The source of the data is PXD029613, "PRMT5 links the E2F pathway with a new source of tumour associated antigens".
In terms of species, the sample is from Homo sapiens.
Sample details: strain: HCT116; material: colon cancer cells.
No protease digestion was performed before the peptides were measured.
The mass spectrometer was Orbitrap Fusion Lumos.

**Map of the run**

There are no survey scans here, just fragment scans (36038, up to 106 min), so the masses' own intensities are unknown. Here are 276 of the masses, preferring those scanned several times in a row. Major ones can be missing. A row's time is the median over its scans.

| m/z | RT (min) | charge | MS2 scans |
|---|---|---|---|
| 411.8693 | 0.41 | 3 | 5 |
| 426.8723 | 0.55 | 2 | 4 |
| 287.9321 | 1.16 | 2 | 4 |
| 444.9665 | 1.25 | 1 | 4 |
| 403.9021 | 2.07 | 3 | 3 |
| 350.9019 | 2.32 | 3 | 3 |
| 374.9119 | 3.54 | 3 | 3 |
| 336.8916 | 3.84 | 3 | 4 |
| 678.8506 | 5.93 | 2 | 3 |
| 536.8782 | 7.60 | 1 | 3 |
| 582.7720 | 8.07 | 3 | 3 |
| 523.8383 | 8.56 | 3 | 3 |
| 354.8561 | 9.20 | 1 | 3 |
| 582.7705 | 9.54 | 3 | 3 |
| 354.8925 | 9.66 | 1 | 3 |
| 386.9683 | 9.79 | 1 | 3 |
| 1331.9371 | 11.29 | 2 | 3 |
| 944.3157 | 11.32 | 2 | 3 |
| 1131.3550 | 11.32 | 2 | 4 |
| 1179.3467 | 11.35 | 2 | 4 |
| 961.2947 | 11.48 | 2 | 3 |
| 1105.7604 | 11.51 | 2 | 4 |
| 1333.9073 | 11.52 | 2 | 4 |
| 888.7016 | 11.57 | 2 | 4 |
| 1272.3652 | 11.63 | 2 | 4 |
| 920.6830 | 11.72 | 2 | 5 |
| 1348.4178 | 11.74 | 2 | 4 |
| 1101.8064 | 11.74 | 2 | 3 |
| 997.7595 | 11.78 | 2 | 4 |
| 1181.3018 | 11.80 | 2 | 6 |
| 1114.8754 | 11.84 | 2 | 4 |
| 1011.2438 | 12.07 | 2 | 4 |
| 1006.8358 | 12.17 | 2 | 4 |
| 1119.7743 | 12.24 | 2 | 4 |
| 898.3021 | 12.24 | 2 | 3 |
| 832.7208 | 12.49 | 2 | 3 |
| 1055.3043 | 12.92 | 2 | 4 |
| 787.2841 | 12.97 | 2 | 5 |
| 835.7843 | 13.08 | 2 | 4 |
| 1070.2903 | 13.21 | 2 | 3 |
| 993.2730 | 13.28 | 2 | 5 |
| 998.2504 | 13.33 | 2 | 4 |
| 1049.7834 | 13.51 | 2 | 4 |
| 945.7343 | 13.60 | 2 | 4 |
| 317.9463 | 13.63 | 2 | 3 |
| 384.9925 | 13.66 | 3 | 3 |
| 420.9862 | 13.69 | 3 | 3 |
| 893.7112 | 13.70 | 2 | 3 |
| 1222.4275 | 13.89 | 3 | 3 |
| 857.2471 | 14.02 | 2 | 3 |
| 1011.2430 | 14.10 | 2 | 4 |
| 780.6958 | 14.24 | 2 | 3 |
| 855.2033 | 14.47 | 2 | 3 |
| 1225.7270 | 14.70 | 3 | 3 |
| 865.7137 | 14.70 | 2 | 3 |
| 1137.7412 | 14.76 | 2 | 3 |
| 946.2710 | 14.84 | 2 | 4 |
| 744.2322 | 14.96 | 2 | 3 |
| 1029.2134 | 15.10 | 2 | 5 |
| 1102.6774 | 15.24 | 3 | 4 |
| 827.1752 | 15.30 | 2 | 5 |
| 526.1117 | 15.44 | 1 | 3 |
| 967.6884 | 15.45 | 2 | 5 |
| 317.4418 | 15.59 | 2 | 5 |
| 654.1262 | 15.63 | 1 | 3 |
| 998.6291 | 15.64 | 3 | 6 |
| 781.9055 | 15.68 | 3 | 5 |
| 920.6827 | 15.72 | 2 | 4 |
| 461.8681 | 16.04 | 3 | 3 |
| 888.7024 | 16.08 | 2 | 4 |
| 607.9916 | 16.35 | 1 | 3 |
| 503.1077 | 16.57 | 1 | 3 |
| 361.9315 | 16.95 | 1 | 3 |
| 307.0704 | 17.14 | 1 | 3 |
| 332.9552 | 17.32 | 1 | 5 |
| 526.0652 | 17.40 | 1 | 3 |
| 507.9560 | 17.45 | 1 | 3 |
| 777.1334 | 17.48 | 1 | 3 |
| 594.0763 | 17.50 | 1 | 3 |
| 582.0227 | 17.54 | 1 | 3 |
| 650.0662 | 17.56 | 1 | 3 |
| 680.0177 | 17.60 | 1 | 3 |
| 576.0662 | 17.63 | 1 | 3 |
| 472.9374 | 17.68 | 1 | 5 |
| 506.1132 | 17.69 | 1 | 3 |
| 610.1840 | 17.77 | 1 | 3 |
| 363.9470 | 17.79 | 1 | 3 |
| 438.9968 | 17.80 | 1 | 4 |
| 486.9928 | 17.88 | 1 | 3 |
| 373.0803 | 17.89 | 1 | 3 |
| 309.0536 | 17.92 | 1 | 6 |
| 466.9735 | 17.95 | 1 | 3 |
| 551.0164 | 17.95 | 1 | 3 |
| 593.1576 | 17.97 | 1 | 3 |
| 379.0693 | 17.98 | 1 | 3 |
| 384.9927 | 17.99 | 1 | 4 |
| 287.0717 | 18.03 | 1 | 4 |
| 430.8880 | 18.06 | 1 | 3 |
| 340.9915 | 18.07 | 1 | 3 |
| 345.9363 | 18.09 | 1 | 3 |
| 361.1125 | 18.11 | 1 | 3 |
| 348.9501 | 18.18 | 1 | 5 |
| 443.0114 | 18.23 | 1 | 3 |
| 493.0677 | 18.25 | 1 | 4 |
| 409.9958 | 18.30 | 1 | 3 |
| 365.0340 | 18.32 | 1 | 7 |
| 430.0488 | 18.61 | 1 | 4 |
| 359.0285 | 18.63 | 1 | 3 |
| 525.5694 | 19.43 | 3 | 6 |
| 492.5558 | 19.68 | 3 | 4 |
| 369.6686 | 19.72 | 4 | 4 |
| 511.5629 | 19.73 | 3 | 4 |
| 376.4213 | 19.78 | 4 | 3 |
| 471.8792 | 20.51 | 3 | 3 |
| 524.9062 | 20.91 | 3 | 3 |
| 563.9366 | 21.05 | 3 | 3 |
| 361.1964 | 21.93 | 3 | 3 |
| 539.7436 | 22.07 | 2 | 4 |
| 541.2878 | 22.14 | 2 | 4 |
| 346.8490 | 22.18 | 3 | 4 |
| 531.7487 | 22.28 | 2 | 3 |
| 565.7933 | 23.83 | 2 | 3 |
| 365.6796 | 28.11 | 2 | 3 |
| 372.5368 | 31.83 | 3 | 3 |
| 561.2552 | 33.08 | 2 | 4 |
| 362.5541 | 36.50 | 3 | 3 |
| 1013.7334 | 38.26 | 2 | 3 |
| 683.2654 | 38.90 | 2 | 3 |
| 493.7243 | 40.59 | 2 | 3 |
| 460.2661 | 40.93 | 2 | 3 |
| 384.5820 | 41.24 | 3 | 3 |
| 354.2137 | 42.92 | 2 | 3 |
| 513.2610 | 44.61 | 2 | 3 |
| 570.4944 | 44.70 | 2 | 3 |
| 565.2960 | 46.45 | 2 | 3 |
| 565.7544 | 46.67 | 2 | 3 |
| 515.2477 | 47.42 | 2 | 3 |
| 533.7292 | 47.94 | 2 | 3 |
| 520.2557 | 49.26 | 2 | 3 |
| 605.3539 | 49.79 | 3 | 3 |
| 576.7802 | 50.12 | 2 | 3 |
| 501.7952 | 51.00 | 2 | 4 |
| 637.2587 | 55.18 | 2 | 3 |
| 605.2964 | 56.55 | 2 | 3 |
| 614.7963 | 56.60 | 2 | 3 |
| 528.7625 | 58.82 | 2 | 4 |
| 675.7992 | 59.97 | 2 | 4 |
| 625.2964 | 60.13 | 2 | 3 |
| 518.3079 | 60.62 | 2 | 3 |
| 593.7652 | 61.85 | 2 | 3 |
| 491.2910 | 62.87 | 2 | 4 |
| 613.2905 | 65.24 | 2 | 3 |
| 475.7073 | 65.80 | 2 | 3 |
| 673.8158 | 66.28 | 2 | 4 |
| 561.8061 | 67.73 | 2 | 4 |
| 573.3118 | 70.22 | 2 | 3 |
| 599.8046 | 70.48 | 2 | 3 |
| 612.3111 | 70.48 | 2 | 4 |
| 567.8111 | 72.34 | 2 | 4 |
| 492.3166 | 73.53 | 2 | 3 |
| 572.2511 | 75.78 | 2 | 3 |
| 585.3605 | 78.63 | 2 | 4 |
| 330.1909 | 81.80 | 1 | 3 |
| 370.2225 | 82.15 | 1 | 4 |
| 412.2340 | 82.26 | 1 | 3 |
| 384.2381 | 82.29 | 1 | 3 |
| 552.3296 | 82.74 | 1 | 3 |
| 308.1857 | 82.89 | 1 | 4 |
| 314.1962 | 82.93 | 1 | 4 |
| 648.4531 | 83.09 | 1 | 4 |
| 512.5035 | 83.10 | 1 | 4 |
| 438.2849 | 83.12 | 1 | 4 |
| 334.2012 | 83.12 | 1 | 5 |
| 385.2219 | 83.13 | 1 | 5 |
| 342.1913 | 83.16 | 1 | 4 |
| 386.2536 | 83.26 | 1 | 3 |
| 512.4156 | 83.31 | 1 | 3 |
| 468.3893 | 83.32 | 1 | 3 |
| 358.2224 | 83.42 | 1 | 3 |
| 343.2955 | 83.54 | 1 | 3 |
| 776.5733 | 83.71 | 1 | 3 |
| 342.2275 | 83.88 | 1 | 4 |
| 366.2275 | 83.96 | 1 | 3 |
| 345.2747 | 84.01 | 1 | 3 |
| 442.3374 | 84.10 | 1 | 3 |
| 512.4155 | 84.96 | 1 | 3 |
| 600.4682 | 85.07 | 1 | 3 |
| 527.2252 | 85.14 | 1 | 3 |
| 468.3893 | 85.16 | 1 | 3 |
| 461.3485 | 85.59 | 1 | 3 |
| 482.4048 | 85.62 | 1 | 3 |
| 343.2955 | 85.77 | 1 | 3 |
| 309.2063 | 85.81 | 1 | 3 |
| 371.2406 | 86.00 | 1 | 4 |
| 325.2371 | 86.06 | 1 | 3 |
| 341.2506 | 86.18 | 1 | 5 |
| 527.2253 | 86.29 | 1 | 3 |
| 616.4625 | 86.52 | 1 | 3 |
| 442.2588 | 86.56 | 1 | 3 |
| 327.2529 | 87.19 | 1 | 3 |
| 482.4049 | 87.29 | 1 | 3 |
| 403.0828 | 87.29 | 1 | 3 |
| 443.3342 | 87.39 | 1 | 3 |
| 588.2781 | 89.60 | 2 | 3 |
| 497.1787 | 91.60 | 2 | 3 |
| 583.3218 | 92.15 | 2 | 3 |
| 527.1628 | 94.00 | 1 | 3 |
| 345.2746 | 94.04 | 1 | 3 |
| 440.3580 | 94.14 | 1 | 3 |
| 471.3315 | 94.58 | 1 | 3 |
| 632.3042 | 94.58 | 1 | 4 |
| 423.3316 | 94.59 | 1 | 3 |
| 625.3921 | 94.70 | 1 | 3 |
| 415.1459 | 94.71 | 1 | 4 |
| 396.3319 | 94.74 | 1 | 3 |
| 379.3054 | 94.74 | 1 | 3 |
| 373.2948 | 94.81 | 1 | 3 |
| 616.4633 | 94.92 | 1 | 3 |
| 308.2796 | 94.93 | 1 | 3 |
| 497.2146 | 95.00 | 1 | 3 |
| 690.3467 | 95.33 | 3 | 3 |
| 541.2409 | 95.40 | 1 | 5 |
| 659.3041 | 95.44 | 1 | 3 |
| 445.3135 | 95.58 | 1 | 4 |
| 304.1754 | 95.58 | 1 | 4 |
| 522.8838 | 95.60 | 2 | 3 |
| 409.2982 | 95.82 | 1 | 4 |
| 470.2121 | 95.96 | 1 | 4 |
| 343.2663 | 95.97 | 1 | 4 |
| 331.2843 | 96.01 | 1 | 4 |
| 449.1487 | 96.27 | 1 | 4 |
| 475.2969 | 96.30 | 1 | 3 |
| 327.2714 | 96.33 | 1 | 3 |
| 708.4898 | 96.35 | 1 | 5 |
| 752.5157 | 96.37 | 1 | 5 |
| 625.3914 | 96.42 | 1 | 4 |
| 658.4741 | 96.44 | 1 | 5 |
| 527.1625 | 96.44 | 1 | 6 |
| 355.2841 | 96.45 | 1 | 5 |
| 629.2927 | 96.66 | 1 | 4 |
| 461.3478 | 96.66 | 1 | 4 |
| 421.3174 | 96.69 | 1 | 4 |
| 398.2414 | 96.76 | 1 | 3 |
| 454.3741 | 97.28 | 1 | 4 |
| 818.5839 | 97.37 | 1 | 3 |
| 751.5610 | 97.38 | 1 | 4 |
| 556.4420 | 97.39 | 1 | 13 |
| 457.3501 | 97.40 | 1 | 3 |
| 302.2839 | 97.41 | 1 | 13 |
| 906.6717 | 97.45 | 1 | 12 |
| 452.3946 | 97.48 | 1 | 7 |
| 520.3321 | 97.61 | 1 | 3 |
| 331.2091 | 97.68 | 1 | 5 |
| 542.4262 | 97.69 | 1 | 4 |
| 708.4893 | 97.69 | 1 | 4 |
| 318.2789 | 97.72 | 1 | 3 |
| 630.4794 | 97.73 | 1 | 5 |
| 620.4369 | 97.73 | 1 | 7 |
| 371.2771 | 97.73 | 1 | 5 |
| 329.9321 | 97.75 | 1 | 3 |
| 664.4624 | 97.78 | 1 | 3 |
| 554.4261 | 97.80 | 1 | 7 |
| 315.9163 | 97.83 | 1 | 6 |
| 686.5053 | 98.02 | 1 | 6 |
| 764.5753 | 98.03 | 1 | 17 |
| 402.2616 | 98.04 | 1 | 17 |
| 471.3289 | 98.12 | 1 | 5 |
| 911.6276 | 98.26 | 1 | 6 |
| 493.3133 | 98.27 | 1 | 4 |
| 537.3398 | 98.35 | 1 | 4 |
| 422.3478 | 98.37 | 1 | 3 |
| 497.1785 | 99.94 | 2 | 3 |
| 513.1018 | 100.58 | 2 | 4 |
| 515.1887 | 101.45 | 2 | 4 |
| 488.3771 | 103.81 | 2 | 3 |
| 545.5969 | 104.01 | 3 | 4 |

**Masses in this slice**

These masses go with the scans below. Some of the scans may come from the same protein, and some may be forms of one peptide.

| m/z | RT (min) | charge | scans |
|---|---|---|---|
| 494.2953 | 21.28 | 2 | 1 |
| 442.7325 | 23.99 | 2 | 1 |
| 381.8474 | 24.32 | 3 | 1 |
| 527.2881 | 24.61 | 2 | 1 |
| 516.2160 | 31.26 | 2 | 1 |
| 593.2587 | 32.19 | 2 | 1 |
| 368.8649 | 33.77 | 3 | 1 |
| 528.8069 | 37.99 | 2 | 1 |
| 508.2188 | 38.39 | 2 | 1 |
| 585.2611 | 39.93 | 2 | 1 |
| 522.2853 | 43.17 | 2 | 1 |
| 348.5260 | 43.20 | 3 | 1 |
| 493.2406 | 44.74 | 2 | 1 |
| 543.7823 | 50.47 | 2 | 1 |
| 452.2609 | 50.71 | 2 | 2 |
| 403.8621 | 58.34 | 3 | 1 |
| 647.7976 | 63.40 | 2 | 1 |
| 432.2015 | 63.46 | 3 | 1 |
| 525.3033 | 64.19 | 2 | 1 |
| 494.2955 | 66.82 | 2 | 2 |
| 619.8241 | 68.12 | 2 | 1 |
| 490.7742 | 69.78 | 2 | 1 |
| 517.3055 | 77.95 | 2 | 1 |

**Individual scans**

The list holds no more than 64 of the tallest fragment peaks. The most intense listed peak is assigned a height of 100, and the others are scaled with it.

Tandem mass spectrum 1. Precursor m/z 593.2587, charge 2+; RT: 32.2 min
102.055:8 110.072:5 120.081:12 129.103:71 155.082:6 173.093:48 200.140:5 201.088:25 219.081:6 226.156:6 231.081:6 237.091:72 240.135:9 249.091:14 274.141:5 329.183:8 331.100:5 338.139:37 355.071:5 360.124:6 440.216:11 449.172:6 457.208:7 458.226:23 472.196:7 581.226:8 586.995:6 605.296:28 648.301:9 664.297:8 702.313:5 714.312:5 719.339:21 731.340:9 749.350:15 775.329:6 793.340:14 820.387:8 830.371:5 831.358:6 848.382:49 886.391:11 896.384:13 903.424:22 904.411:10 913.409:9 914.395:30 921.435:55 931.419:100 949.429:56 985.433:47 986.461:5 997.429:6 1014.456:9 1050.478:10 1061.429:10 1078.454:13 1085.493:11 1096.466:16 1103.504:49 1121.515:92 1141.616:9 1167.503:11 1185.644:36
Rank 1: AEKEFNETM(+15.99)A 99%
From: Lysine-specific demethylase 4A (KDM4A, O75164)
Peak annotations: 931.419 b8-H2O; 237.091 y2; 949.429 b8; 921.435 a8; 848.382 b7; 173.093 a2; 985.433 y8; 338.139 y3; 605.296 b5; 201.088 b2; 458.226 b4; 719.339 b6; 1096.466 b9; 793.340 y7-CH4SO; 249.091 internal-TM(+15.99); 1078.454 b9-H2O; 120.081 Imm-F; 440.216 b4-H2O; 1050.478 y9-CH4SO; 664.297 y6-CH4SO; 820.387 a7; 329.183 b3; 102.055 Imm-E; 581.226 y5; 219.081 y2-H2O; 831.358 b7-NH3; 449.172 y4-H2O; 231.081 internal-TM(+15.99)-H2O; 702.313 b6-NH3; 274.141 y3-CH4SO; 830.371 b7-H2O

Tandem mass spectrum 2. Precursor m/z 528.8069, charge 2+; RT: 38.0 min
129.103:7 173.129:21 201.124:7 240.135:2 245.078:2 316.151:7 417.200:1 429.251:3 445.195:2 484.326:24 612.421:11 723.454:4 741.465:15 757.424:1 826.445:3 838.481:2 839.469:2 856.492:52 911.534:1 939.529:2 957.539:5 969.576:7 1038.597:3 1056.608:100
Rank 1: SLDEKPRIV 99%
From: Heat shock protein 105 kDa (HSPH1, Q92598)
Peak annotations: 1056.608 precursor; 856.492 y7; 484.326 y4; 173.129 a2; 741.465 y6; 612.421 y5; 201.124 b2; 316.151 b3; 969.576 y8; 723.454 y6-H2O; 826.445 b7; 445.195 b4; 939.529 b8; 245.078 internal-DE; 839.469 y7-NH3; 838.481 y7-H2O; 911.534 a8; 417.200 a4

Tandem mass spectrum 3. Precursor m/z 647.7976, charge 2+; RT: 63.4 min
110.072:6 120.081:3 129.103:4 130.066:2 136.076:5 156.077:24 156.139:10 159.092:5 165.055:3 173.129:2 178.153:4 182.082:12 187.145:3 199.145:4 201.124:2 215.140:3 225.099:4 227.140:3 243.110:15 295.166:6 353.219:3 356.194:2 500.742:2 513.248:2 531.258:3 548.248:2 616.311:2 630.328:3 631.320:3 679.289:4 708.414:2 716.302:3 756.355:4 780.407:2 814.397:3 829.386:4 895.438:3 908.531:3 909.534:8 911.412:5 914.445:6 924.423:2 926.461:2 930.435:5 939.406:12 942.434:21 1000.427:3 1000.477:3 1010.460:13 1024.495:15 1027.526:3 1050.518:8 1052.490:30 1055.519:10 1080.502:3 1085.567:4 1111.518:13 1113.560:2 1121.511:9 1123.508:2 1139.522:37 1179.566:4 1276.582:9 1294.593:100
Rank 1: DEFRMPYLSH 99%
From: Double-stranded RNA-binding protein Staufen homolog 1 (STAU1, O95793)
Peak annotations: 1294.593 precursor; 1139.522 b9; 1052.490 b8; 156.077 y1; 243.110 y2; 1024.495 a8; 939.406 b7; 1121.511 b9-H2O; 1050.518 y8; 110.072 Imm-H; 136.076 Imm-Y; 911.412 a7; 679.289 b5; 225.099 y2-H2O; 1179.566 y9; 120.081 Imm-F; 616.311 y5; 548.248 b4; 356.194 y3

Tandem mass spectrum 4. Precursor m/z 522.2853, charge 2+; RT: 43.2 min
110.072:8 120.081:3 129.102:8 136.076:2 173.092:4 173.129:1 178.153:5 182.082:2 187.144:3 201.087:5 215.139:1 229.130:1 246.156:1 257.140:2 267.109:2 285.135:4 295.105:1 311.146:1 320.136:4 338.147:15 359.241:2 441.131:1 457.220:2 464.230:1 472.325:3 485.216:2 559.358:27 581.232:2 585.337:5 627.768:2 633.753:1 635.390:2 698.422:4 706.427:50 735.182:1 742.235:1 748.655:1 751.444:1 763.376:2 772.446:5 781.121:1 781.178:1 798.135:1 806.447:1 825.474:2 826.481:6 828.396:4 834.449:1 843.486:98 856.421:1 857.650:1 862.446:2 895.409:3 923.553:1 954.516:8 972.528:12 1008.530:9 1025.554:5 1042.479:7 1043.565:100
Rank 1: AEHFSIIRA 99%
From: RNA-binding protein MEX3D (MEX3D, Q86XN8)
Peak annotations: 1043.565 precursor; 843.486 y7; 706.427 y6; 559.358 y5; 338.147 b3; 972.528 y8; 110.072 Imm-H; 954.516 b8; 201.087 b2; 173.092 a2; 320.136 b3-H2O; 285.135 internal-HF; 120.081 Imm-F; 472.325 y4; 485.216 b4; 457.220 a4; 257.140 internal-HF-CO; 267.109 internal-EH; 825.474 y7-H2O; 359.241 y3; 246.156 y2; 229.130 y2-NH3

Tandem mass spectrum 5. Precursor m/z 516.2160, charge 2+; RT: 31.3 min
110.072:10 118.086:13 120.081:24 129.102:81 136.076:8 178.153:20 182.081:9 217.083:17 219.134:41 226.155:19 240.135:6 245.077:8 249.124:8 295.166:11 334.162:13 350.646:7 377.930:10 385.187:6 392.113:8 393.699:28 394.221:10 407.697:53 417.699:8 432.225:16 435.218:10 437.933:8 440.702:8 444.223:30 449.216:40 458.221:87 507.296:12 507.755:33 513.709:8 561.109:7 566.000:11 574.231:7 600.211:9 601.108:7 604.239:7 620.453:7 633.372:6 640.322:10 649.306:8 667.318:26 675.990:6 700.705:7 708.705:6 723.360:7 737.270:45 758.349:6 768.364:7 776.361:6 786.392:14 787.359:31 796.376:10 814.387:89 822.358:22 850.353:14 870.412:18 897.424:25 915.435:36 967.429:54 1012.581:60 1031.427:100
Rank 1: DEM(+15.99)AHHLY 90%
From: Engulfment and cell motility protein 3 (ELMO3, Q96BJ8)
Peak annotations: 1031.427 precursor; 737.270 b6; 787.359 y6; 822.358 a7; 217.083 a2; 432.225 y3; 850.353 b7; 295.166 y2; 110.072 Imm-H; 640.322 y5; 182.081 y1; 600.211 b5; 136.076 Imm-Y; 392.113 b3; 245.077 b2; 723.360 y6-CH4SO

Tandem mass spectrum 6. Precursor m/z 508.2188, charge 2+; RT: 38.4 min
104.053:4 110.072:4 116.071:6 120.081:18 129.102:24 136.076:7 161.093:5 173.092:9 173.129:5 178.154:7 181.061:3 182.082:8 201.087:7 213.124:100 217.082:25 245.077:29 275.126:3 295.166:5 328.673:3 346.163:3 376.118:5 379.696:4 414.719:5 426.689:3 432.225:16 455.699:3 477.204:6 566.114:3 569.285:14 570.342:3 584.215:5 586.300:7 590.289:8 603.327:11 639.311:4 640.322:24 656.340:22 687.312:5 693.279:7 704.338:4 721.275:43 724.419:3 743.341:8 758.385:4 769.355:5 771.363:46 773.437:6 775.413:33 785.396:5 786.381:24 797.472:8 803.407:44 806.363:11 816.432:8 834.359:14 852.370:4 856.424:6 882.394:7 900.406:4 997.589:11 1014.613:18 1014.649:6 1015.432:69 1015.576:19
Against scan 5, this peptide measures about 15.99 Da lighter. The peaks in common include scan 5's b2, y1, y2, y3 and y5. Shifted by that mass: that scan's b3 to 376.118, b5 to 584.215, b6 to 721.275, b7 to 834.359, y6 to 771.363.
Rank 1: DEMAHHLY 99%
From: Engulfment and cell motility protein 3 (ELMO3, Q96BJ8)
Peak annotations: 1015.432 precursor; 771.363 y6; 721.275 b6; 245.077 b2; 217.082 a2; 640.322 y5; 432.225 y3; 834.359 b7; 569.285 y4; 806.363 a7; 182.082 y1; 882.394 y7-H2O; 136.076 Imm-Y; 693.279 a6; 477.204 internal-MAHH; 584.215 b5; 376.118 b3; 295.166 y2; 900.406 y7; 110.072 Imm-H; 104.053 Imm-M; 346.163 internal-AHH

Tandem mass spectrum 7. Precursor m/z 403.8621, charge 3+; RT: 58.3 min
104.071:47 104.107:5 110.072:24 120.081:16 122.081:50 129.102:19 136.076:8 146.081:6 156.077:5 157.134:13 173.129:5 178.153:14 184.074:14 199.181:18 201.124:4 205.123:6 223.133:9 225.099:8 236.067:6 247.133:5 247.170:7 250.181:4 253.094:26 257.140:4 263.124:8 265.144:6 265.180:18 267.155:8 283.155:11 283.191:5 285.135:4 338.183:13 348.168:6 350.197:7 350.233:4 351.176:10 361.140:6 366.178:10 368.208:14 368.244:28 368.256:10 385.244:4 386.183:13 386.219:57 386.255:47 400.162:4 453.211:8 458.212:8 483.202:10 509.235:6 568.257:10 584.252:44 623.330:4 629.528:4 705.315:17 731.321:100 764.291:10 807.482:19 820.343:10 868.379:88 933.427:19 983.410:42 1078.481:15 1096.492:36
Rank 1: LLDHFMDRY 99%
From: Cyclin-J-like protein (CCNJL, Q8IV13)
Peak annotations: 731.321 y5; 868.379 y6; 584.252 y4; 983.410 y7; 1096.492 y8; 110.072 Imm-H; 199.181 a2; 120.081 Imm-F; 1078.481 y8-H2O; 338.183 y2; 366.178 internal-LDH; 483.202 y7-H2O^2+; 136.076 Imm-Y; 453.211 y3; 400.162 internal-DHF

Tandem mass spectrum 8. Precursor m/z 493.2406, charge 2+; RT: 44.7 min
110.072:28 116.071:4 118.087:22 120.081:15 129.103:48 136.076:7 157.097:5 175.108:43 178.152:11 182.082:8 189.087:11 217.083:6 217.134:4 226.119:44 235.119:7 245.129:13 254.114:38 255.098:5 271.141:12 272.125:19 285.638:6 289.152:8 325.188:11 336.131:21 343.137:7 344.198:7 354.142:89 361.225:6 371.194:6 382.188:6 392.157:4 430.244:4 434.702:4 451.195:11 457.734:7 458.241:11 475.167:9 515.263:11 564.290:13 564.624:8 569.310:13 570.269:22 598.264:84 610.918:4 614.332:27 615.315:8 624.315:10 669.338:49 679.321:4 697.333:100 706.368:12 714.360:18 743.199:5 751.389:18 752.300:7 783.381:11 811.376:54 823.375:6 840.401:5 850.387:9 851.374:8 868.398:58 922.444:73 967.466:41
Rank 1: SEHPFVNGV 99%
From: Cerebellar degeneration-related protein 2 (CDR2, Q01850)
Peak annotations: 697.333 b6; 354.142 b3; 598.264 b5; 868.398 b8; 811.376 b7; 669.338 a6; 175.108 y2; 110.072 Imm-H; 570.269 a5; 118.087 y1; 336.131 b3-H2O; 272.125 y3-NH3; 120.081 Imm-F; 245.129 internal-PF; 271.141 y3-H2O; 451.195 b4; 458.241 internal-PFVN; 783.381 a7; 189.087 a2; 515.263 internal-PFVNG; 850.387 b8-H2O; 289.152 y3; 851.374 b8-NH3; 615.315 y6-NH3; 235.119 internal-HP; 344.198 internal-PFV; 382.188 internal-HPF; 217.083 b2; 371.194 y4-NH3; 840.401 a8; 157.097 y2-H2O; 434.702 b8^2+; 679.321 b6-H2O; 217.134 internal-PF-CO

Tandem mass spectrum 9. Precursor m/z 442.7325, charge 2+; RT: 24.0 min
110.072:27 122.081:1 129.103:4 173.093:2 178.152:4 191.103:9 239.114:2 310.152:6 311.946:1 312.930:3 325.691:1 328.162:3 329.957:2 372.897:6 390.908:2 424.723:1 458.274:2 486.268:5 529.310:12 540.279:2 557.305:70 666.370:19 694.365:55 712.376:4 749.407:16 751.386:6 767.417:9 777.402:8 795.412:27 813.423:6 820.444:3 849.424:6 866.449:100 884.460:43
Rank 1: RESLAHTA 90%; or SREALHTA 10%
Different peptides fit this precursor.
From: TBC1 domain family member 2A (TBC1D2, Q9BYX2)
Peak annotations for the first candidate: 557.305 b5; 694.365 b6; 884.460 precursor; 795.412 b7; 110.072 Imm-H; 666.370 a6; 529.310 a5; 191.103 y2; 767.417 a7; 777.402 b7-H2O; 310.152 y3-H2O; 486.268 b4; 328.162 y3; 458.274 a4; 540.279 b5-NH3; 173.093 y2-H2O; 239.114 internal-HT

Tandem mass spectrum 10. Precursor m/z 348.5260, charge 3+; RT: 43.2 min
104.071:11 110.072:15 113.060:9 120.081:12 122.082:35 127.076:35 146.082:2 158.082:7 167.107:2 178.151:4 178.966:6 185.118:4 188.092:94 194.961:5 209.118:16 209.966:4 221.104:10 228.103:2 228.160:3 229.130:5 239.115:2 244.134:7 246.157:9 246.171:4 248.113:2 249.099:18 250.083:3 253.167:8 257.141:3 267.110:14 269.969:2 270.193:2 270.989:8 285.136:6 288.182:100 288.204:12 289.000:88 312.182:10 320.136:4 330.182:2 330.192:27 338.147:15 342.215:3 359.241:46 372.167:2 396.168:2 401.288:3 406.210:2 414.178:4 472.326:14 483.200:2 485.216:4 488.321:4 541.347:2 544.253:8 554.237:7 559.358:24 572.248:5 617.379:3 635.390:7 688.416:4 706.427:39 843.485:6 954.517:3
Same neutral mass as scan 4, at another charge and at about the same time. The peaks in common include that scan's b4, b8, y2, y3, y4, y5, y6 and y7.
Rank 1: AEHFSIIRA 99%
From: RNA-binding protein MEX3D (MEX3D, Q86XN8)
Peak annotations: 359.241 y3; 706.427 y6; 559.358 y5; 110.072 Imm-H; 338.147 b3; 472.326 y4; 120.081 Imm-F; 246.157 y2; 544.253 a5; 554.237 b5-H2O; 843.485 y7; 572.248 b5; 229.130 y2-NH3; 320.136 b3-H2O; 485.216 b4; 688.416 y6-H2O; 414.178 internal-EHF; 954.517 b8; 342.215 y3-NH3; 541.347 y5-H2O; 396.168 internal-EHF-H2O; 372.167 internal-HFS

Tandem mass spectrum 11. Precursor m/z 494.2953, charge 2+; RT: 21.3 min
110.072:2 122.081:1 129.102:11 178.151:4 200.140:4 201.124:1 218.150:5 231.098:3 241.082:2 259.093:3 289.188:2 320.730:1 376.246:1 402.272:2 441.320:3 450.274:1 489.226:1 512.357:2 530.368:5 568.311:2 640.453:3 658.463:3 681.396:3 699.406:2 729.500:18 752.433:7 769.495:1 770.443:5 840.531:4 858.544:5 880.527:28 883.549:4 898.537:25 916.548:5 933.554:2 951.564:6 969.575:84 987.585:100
Rank 1: EEAKKIAKA 99%
From: Protein O-glucosyltransferase 2 (POGLUT2, Q6UW63)
Peak annotations: 987.585 precursor; 880.527 b8-H2O; 898.537 b8; 729.500 y7; 752.433 b7-H2O; 530.368 y5; 218.150 y2; 770.443 b7; 858.544 y8; 200.140 y2-H2O; 840.531 y8-H2O; 259.093 b2; 681.396 b6-H2O; 441.320 internal-AKKI; 231.098 a2; 658.463 y6; 289.188 y3; 241.082 b2-H2O; 699.406 b6; 402.272 y4; 568.311 b5-H2O; 201.124 y2-NH3

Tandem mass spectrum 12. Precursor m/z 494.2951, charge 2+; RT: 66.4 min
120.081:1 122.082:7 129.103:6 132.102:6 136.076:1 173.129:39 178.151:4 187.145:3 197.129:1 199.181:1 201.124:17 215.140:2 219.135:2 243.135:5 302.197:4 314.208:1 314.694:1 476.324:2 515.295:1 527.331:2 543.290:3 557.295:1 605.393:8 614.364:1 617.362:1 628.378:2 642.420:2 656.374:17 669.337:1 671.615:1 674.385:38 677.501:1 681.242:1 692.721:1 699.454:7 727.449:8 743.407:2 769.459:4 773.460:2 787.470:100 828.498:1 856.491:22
Rank 1: SLLGRSLEL 95%; or LSLGSRLEL 5%
Different peptides fit this precursor.
From: Striatin-4 (STRN4, Q9NRL3)
Peak annotations for the first candidate: 787.470 y7; 173.129 a2; 674.385 y6; 856.491 b8; 201.124 b2; 656.374 y6-H2O; 727.449 b7; 699.454 a7; 132.102 y1; 243.135 y2-H2O; 769.459 y7-H2O; 527.331 b5; 828.498 a8; 617.362 y5; 614.364 b6; 314.208 b3

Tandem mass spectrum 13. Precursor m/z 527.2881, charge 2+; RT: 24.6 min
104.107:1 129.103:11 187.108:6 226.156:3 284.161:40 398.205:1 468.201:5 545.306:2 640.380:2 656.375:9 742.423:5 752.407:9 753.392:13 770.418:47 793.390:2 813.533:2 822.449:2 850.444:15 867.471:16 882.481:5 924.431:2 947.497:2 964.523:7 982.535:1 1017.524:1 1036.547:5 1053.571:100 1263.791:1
Rank 1: REIEKNPPA 99%
From: RNA-binding protein 12 (RBM12, Q9NTZ6)
Peak annotations: 1053.571 precursor; 770.418 b6; 284.161 y3; 867.471 b7; 850.444 b7-NH3; 753.392 b6-NH3; 656.375 b5; 752.407 b6-H2O; 964.523 b8; 187.108 y2; 742.423 a6; 947.497 b8-NH3; 398.205 y4

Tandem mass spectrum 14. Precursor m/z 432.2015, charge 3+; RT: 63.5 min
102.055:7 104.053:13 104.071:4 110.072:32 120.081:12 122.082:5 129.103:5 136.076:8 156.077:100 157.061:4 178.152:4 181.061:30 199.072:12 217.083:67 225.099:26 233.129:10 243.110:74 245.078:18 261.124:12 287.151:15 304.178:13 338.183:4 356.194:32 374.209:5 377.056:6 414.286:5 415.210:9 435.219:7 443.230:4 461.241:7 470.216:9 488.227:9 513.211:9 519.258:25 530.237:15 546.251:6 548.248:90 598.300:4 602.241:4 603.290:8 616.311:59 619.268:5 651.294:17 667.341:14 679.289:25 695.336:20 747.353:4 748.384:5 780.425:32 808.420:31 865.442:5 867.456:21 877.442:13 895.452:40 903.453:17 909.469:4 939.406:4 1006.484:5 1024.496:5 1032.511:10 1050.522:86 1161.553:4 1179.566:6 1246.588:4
The same neutral mass as scan 3, at another charge and at about the same time. Recurring here: scan 3's b5, b7, y1, y2, y3, y5, y8 and y9.
Rank 1: DEFRMPYLSH 99%
From: Double-stranded RNA-binding protein Staufen homolog 1 (STAU1, O95793)
Peak annotations: 156.077 y1; 548.248 b4; 1050.522 y8; 243.110 y2; 217.083 a2; 616.311 y5; 110.072 Imm-H; 356.194 y3; 225.099 y2-H2O; 679.289 b5; 519.258 y4; 245.078 b2; 651.294 a5; 903.453 y7; 530.237 b4-H2O; 104.053 Imm-M; 304.178 internal-FR; 261.124 internal-PY; 120.081 Imm-F; 1032.511 y8-H2O; 233.129 internal-PY-CO; 136.076 Imm-Y; 435.219 internal-FRM; 461.241 internal-PYLS; 102.055 Imm-E; 1179.566 y9; 374.209 internal-PYL; 1161.553 y9-H2O; 338.183 y3-H2O; 939.406 b7; 747.353 y6; 598.300 y5-H2O; 443.230 y7-H2O^2+

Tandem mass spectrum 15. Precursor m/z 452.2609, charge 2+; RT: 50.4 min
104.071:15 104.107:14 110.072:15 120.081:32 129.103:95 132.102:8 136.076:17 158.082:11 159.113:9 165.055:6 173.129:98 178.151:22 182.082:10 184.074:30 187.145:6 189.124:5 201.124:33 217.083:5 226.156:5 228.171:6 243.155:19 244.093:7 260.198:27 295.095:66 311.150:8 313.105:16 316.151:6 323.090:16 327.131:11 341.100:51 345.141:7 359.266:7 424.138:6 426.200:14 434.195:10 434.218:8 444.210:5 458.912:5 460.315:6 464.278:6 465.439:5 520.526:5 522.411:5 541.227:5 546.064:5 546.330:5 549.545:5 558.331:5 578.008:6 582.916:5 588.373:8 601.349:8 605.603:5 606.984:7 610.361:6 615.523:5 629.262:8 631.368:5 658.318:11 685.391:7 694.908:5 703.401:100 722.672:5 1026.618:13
Rank 1: SLDQTVKL 95%
From: WD repeat-containing protein 18 (WDR18, Q9BV38)
Peak annotations: 703.401 y6; 173.129 a2; 201.124 b2; 260.198 y2; 426.200 b4-H2O; 327.131 internal-DQT-H2O; 132.102 y1; 588.373 y5; 345.141 internal-DQT; 685.391 y6-H2O; 359.266 y3; 460.315 y4; 316.151 b3; 444.210 b4

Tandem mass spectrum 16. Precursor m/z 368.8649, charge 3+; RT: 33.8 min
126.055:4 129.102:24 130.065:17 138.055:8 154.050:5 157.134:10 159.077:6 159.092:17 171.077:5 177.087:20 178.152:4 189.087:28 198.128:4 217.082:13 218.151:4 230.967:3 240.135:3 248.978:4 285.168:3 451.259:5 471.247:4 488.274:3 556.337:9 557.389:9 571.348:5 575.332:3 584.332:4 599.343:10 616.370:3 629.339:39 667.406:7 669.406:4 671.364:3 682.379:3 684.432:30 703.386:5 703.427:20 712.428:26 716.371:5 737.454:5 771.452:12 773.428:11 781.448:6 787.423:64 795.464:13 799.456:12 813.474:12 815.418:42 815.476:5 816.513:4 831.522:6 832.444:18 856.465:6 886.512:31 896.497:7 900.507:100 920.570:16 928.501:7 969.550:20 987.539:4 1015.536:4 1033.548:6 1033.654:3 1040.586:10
Rank 1: SEKQRWISA 95%
From: Rho guanine nucleotide exchange factor 19 (ARHGEF19, Q8IW93)
Peak annotations: 900.507 a7; 787.423 a6; 815.418 b6; 629.339 b5; 189.087 a2; 177.087 y2; 159.092 Imm-W; 217.082 b2; 599.343 internal-KQRW; 928.501 b7; 159.077 y2-H2O; 1015.536 b8; 987.539 a8; 471.247 internal-QRW; 584.332 internal-QRWI

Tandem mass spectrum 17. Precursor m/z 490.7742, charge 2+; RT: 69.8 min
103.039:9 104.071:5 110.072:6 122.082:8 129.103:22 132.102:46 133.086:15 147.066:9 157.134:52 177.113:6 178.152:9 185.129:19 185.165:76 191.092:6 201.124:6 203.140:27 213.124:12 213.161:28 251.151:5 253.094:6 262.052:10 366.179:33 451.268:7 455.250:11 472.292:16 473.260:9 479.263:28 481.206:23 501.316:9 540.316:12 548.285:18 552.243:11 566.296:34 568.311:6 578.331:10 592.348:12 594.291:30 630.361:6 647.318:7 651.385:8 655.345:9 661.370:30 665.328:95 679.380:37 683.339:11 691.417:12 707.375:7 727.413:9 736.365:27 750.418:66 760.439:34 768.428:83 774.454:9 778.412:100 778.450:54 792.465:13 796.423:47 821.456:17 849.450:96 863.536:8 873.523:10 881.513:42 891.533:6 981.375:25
Rank 1: ALLDHDLAL 99%
From: THO complex subunit 2 (THOC2, Q8NI27)
Peak annotations: 778.412 b7; 849.450 b8; 665.328 b6; 750.418 a7; 157.134 a2; 796.423 y7; 132.102 y1; 366.179 internal-LDH; 479.263 internal-LLDH; 203.140 y2; 481.206 internal-LDHD; 185.129 b2; 821.456 a8; 683.339 y6; 647.318 b6-H2O; 568.311 y5; 110.072 Imm-H

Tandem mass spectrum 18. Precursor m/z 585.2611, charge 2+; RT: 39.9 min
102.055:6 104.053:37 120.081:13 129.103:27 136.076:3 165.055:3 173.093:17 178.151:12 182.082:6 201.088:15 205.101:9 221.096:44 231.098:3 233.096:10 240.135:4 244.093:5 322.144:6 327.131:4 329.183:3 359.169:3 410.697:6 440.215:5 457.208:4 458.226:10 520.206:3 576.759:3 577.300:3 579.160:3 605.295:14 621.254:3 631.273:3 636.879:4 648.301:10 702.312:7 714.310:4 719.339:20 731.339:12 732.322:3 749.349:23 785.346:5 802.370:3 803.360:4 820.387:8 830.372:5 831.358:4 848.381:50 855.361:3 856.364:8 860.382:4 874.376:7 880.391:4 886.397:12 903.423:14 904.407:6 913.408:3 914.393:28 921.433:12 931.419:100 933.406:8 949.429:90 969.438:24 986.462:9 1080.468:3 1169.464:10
Relative to scan 1, this peptide measures about 16.00 Da lighter. The peaks in common include that scan's b2, b3, b4, b5, b6, b7 and b8. Moved by the same mass: scan 1's b9 to 1080.468, y2 to 221.096, y3 to 322.144, y8 to 969.438.
Rank 1: AEKEFNETMA 99%
From: Lysine-specific demethylase 4A (KDM4A, O75164)
Peak annotations: 931.419 b8-H2O; 949.429 b8; 848.381 b7; 221.096 y2; 104.053 Imm-M; 969.438 y8; 719.339 b6; 173.093 a2; 201.088 b2; 605.295 b5; 120.081 Imm-F; 921.433 a8; 233.096 internal-TM; 458.226 b4; 205.101 internal-TM-CO; 820.387 a7; 702.312 b6-NH3; 102.055 Imm-E; 322.144 y3; 830.372 b7-H2O; 440.215 b4-H2O; 244.093 internal-NE; 831.358 b7-NH3; 329.183 b3; 520.206 internal-EFNE; 231.098 internal-ET; 577.300 a5; 1080.468 b9

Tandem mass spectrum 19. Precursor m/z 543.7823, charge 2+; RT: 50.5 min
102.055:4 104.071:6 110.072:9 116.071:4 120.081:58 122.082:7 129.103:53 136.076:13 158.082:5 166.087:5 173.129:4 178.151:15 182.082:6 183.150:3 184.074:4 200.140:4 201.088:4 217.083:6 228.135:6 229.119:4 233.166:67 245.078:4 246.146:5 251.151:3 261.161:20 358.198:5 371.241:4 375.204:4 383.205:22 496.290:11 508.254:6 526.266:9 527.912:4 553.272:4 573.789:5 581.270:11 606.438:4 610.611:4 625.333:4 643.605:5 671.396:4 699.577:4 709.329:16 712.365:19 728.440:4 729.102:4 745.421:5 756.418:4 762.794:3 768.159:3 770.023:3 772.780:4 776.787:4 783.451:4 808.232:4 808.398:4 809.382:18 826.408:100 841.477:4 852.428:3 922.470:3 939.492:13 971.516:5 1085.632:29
Rank 1: FLNSEIHQV 99%
From: TBC1 domain family member 2A (TBC1D2, Q9BYX2)
Peak annotations: 826.408 y7; 233.166 a2; 120.081 Imm-F; 383.205 y3; 261.161 b2; 712.365 y6; 809.382 y7-NH3; 939.492 y8; 496.290 y4; 110.072 Imm-H; 508.254 internal-EIHQ; 228.135 y2-H2O; 217.083 internal-SE; 246.146 y2; 375.204 b3; 808.398 y7-H2O; 102.055 Imm-E; 625.333 y5; 229.119 y2-NH3; 922.470 y8-NH3; 251.151 internal-IH

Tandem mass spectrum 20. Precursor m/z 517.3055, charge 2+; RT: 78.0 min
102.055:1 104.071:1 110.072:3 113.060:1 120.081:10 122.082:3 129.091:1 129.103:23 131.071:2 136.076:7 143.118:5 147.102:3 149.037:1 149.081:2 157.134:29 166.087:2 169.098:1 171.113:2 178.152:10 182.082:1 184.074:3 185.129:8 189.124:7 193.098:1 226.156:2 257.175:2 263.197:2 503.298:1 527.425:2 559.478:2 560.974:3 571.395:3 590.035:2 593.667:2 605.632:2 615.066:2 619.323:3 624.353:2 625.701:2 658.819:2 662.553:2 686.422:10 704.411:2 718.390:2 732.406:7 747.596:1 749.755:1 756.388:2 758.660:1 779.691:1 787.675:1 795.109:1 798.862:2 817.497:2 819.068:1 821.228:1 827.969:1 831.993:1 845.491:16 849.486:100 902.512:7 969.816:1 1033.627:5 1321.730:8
Rank 1: AIYDRILGI 99%
From: Pre-mRNA-processing factor 39 (PRPF39, Q86UA1)
Peak annotations: 849.486 y7; 157.134 a2; 845.491 b7; 686.422 y6; 185.129 b2; 732.406 b6; 189.124 y2; 136.076 Imm-Y; 902.512 b8; 571.395 y5; 619.323 b5; 704.411 a6; 817.497 a7; 171.113 y2-H2O

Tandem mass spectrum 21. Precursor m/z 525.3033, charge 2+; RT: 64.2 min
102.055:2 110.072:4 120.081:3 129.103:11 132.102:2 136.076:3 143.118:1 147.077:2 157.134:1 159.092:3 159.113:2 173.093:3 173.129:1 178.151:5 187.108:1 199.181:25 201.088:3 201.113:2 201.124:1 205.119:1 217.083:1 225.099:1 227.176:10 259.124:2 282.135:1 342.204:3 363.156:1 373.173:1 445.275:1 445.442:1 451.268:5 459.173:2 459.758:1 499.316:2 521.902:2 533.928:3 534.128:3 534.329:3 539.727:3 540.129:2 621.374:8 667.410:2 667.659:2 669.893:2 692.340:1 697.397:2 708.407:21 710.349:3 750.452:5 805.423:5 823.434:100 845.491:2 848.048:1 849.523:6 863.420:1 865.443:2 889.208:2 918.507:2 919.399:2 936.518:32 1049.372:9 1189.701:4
Rank 1: ILDSGIYRI 99%
From: BLOC-2 complex member HPS5 (HPS5, Q9UPZ3)
Peak annotations: 823.434 y7; 936.518 y8; 199.181 a2; 708.407 y6; 227.176 b2; 621.374 y5; 451.268 y3; 805.423 y7-H2O; 136.076 Imm-Y; 342.204 b3; 918.507 b8; 132.102 y1; 459.758 b8^2+; 373.173 internal-LDSG

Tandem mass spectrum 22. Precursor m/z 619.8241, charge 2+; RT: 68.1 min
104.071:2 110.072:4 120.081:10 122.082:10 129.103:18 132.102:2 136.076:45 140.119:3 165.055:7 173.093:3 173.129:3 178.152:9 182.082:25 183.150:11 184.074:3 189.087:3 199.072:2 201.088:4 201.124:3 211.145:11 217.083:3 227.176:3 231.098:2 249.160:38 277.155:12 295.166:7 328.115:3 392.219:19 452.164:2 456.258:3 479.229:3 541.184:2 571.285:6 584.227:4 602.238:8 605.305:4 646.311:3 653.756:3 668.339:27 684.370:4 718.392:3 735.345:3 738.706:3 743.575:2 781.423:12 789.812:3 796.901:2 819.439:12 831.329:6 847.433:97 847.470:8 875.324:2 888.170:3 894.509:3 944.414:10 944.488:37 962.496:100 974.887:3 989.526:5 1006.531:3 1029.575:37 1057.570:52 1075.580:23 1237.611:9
Rank 1: YLDGRLEPLY 99%
From: CCAAT/enhancer-binding protein alpha (CEBPA, P49715)
Peak annotations: 962.496 y8; 847.433 b7; 1057.570 b9; 136.076 Imm-Y; 249.160 a2; 1029.575 a9; 944.488 b8; 182.082 y1; 1075.580 y9; 392.219 y3; 277.155 b2; 819.439 a7; 211.145 internal-PL; 183.150 internal-PL-CO; 847.470 y7; 295.166 y2; 605.305 b5; 456.258 internal-GRLE; 718.392 b6

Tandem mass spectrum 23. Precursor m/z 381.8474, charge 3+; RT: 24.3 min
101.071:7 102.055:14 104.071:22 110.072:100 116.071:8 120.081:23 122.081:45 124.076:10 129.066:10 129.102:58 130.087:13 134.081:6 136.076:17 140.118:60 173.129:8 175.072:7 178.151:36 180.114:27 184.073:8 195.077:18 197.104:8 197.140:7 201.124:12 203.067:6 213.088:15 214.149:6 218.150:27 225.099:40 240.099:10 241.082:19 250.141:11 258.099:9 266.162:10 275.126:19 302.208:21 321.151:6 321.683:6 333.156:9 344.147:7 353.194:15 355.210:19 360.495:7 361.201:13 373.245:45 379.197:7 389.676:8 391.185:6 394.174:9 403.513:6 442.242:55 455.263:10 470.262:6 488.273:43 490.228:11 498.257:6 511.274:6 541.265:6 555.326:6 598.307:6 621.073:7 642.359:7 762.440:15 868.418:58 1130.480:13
Rank 1: EEQDSLSHKA 99%
From: Cerebellar degeneration-related protein 2 (CDR2, Q01850)
Peak annotations: 110.072 Imm-H; 868.418 y8-NH3; 442.242 y4; 218.150 y2; 355.210 y3; 241.082 b2-H2O; 353.194 internal-SHK; 102.055 a1; 201.124 y2-NH3; 379.197 y7^2+; 642.359 y6; 101.071 Imm-Q; 321.683 y6^2+; 555.326 y5

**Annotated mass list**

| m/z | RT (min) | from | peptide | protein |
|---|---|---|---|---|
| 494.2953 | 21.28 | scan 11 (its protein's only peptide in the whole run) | EEAKKIAKA | POGLUT2 (rests on one peptide) |
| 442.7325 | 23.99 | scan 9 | RESLAHTA | TBC1D2 |
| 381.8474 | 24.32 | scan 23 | EEQDSLSHKA | CDR2 |
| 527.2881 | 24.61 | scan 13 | REIEKNPPA | RBM12 |
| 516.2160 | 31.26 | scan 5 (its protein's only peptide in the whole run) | DEM(+15.99)AHHLY | ELMO3 (rests on one peptide) |
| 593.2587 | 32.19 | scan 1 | AEKEFNETM(+15.99)A | KDM4A |
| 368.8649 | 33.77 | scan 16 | SEKQRWISA | ARHGEF19 |
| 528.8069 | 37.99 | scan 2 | SLDEKPRIV | HSPH1 |
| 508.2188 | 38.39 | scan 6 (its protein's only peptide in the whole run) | DEMAHHLY | ELMO3 (rests on one peptide) |
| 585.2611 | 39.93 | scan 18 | AEKEFNETMA | KDM4A |
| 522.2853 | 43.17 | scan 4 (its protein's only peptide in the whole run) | AEHFSIIRA | MEX3D (rests on one peptide) |
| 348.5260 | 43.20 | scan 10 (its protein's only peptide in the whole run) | AEHFSIIRA | MEX3D (rests on one peptide) |
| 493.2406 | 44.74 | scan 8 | SEHPFVNGV | CDR2 |
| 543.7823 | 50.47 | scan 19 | FLNSEIHQV | TBC1D2 |
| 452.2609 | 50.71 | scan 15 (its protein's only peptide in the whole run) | SLDQTVKL | WDR18 (rests on one peptide) |
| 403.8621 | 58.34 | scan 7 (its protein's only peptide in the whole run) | LLDHFMDRY | CCNJL (rests on one peptide) |
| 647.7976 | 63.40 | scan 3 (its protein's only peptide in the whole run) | DEFRMPYLSH | STAU1 (rests on one peptide) |
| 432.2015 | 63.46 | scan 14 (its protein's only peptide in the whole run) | DEFRMPYLSH | STAU1 (rests on one peptide) |
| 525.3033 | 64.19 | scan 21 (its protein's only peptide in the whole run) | ILDSGIYRI | HPS5 (rests on one peptide) |
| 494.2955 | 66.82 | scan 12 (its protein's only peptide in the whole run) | SLLGRSLEL | STRN4 (rests on one peptide) |
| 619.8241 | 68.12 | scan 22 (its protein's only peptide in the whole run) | YLDGRLEPLY | CEBPA (rests on one peptide) |
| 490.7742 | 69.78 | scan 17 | ALLDHDLAL | THOC2 |
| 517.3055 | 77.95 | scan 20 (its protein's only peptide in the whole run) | AIYDRILGI | PRPF39 (rests on one peptide) |

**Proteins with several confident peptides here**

- Scans 8 and 23: 2 peptides of Cerebellar degeneration-related protein 2 (CDR2, Q01850). These scans cover residues 263-271 and 369-378 of its 454 residues.
- Scans 9 and 19: 2 peptides of TBC1 domain family member 2A (TBC1D2, Q9BYX2). These scans cover residues 383-390 and 470-478 of its 928 residues.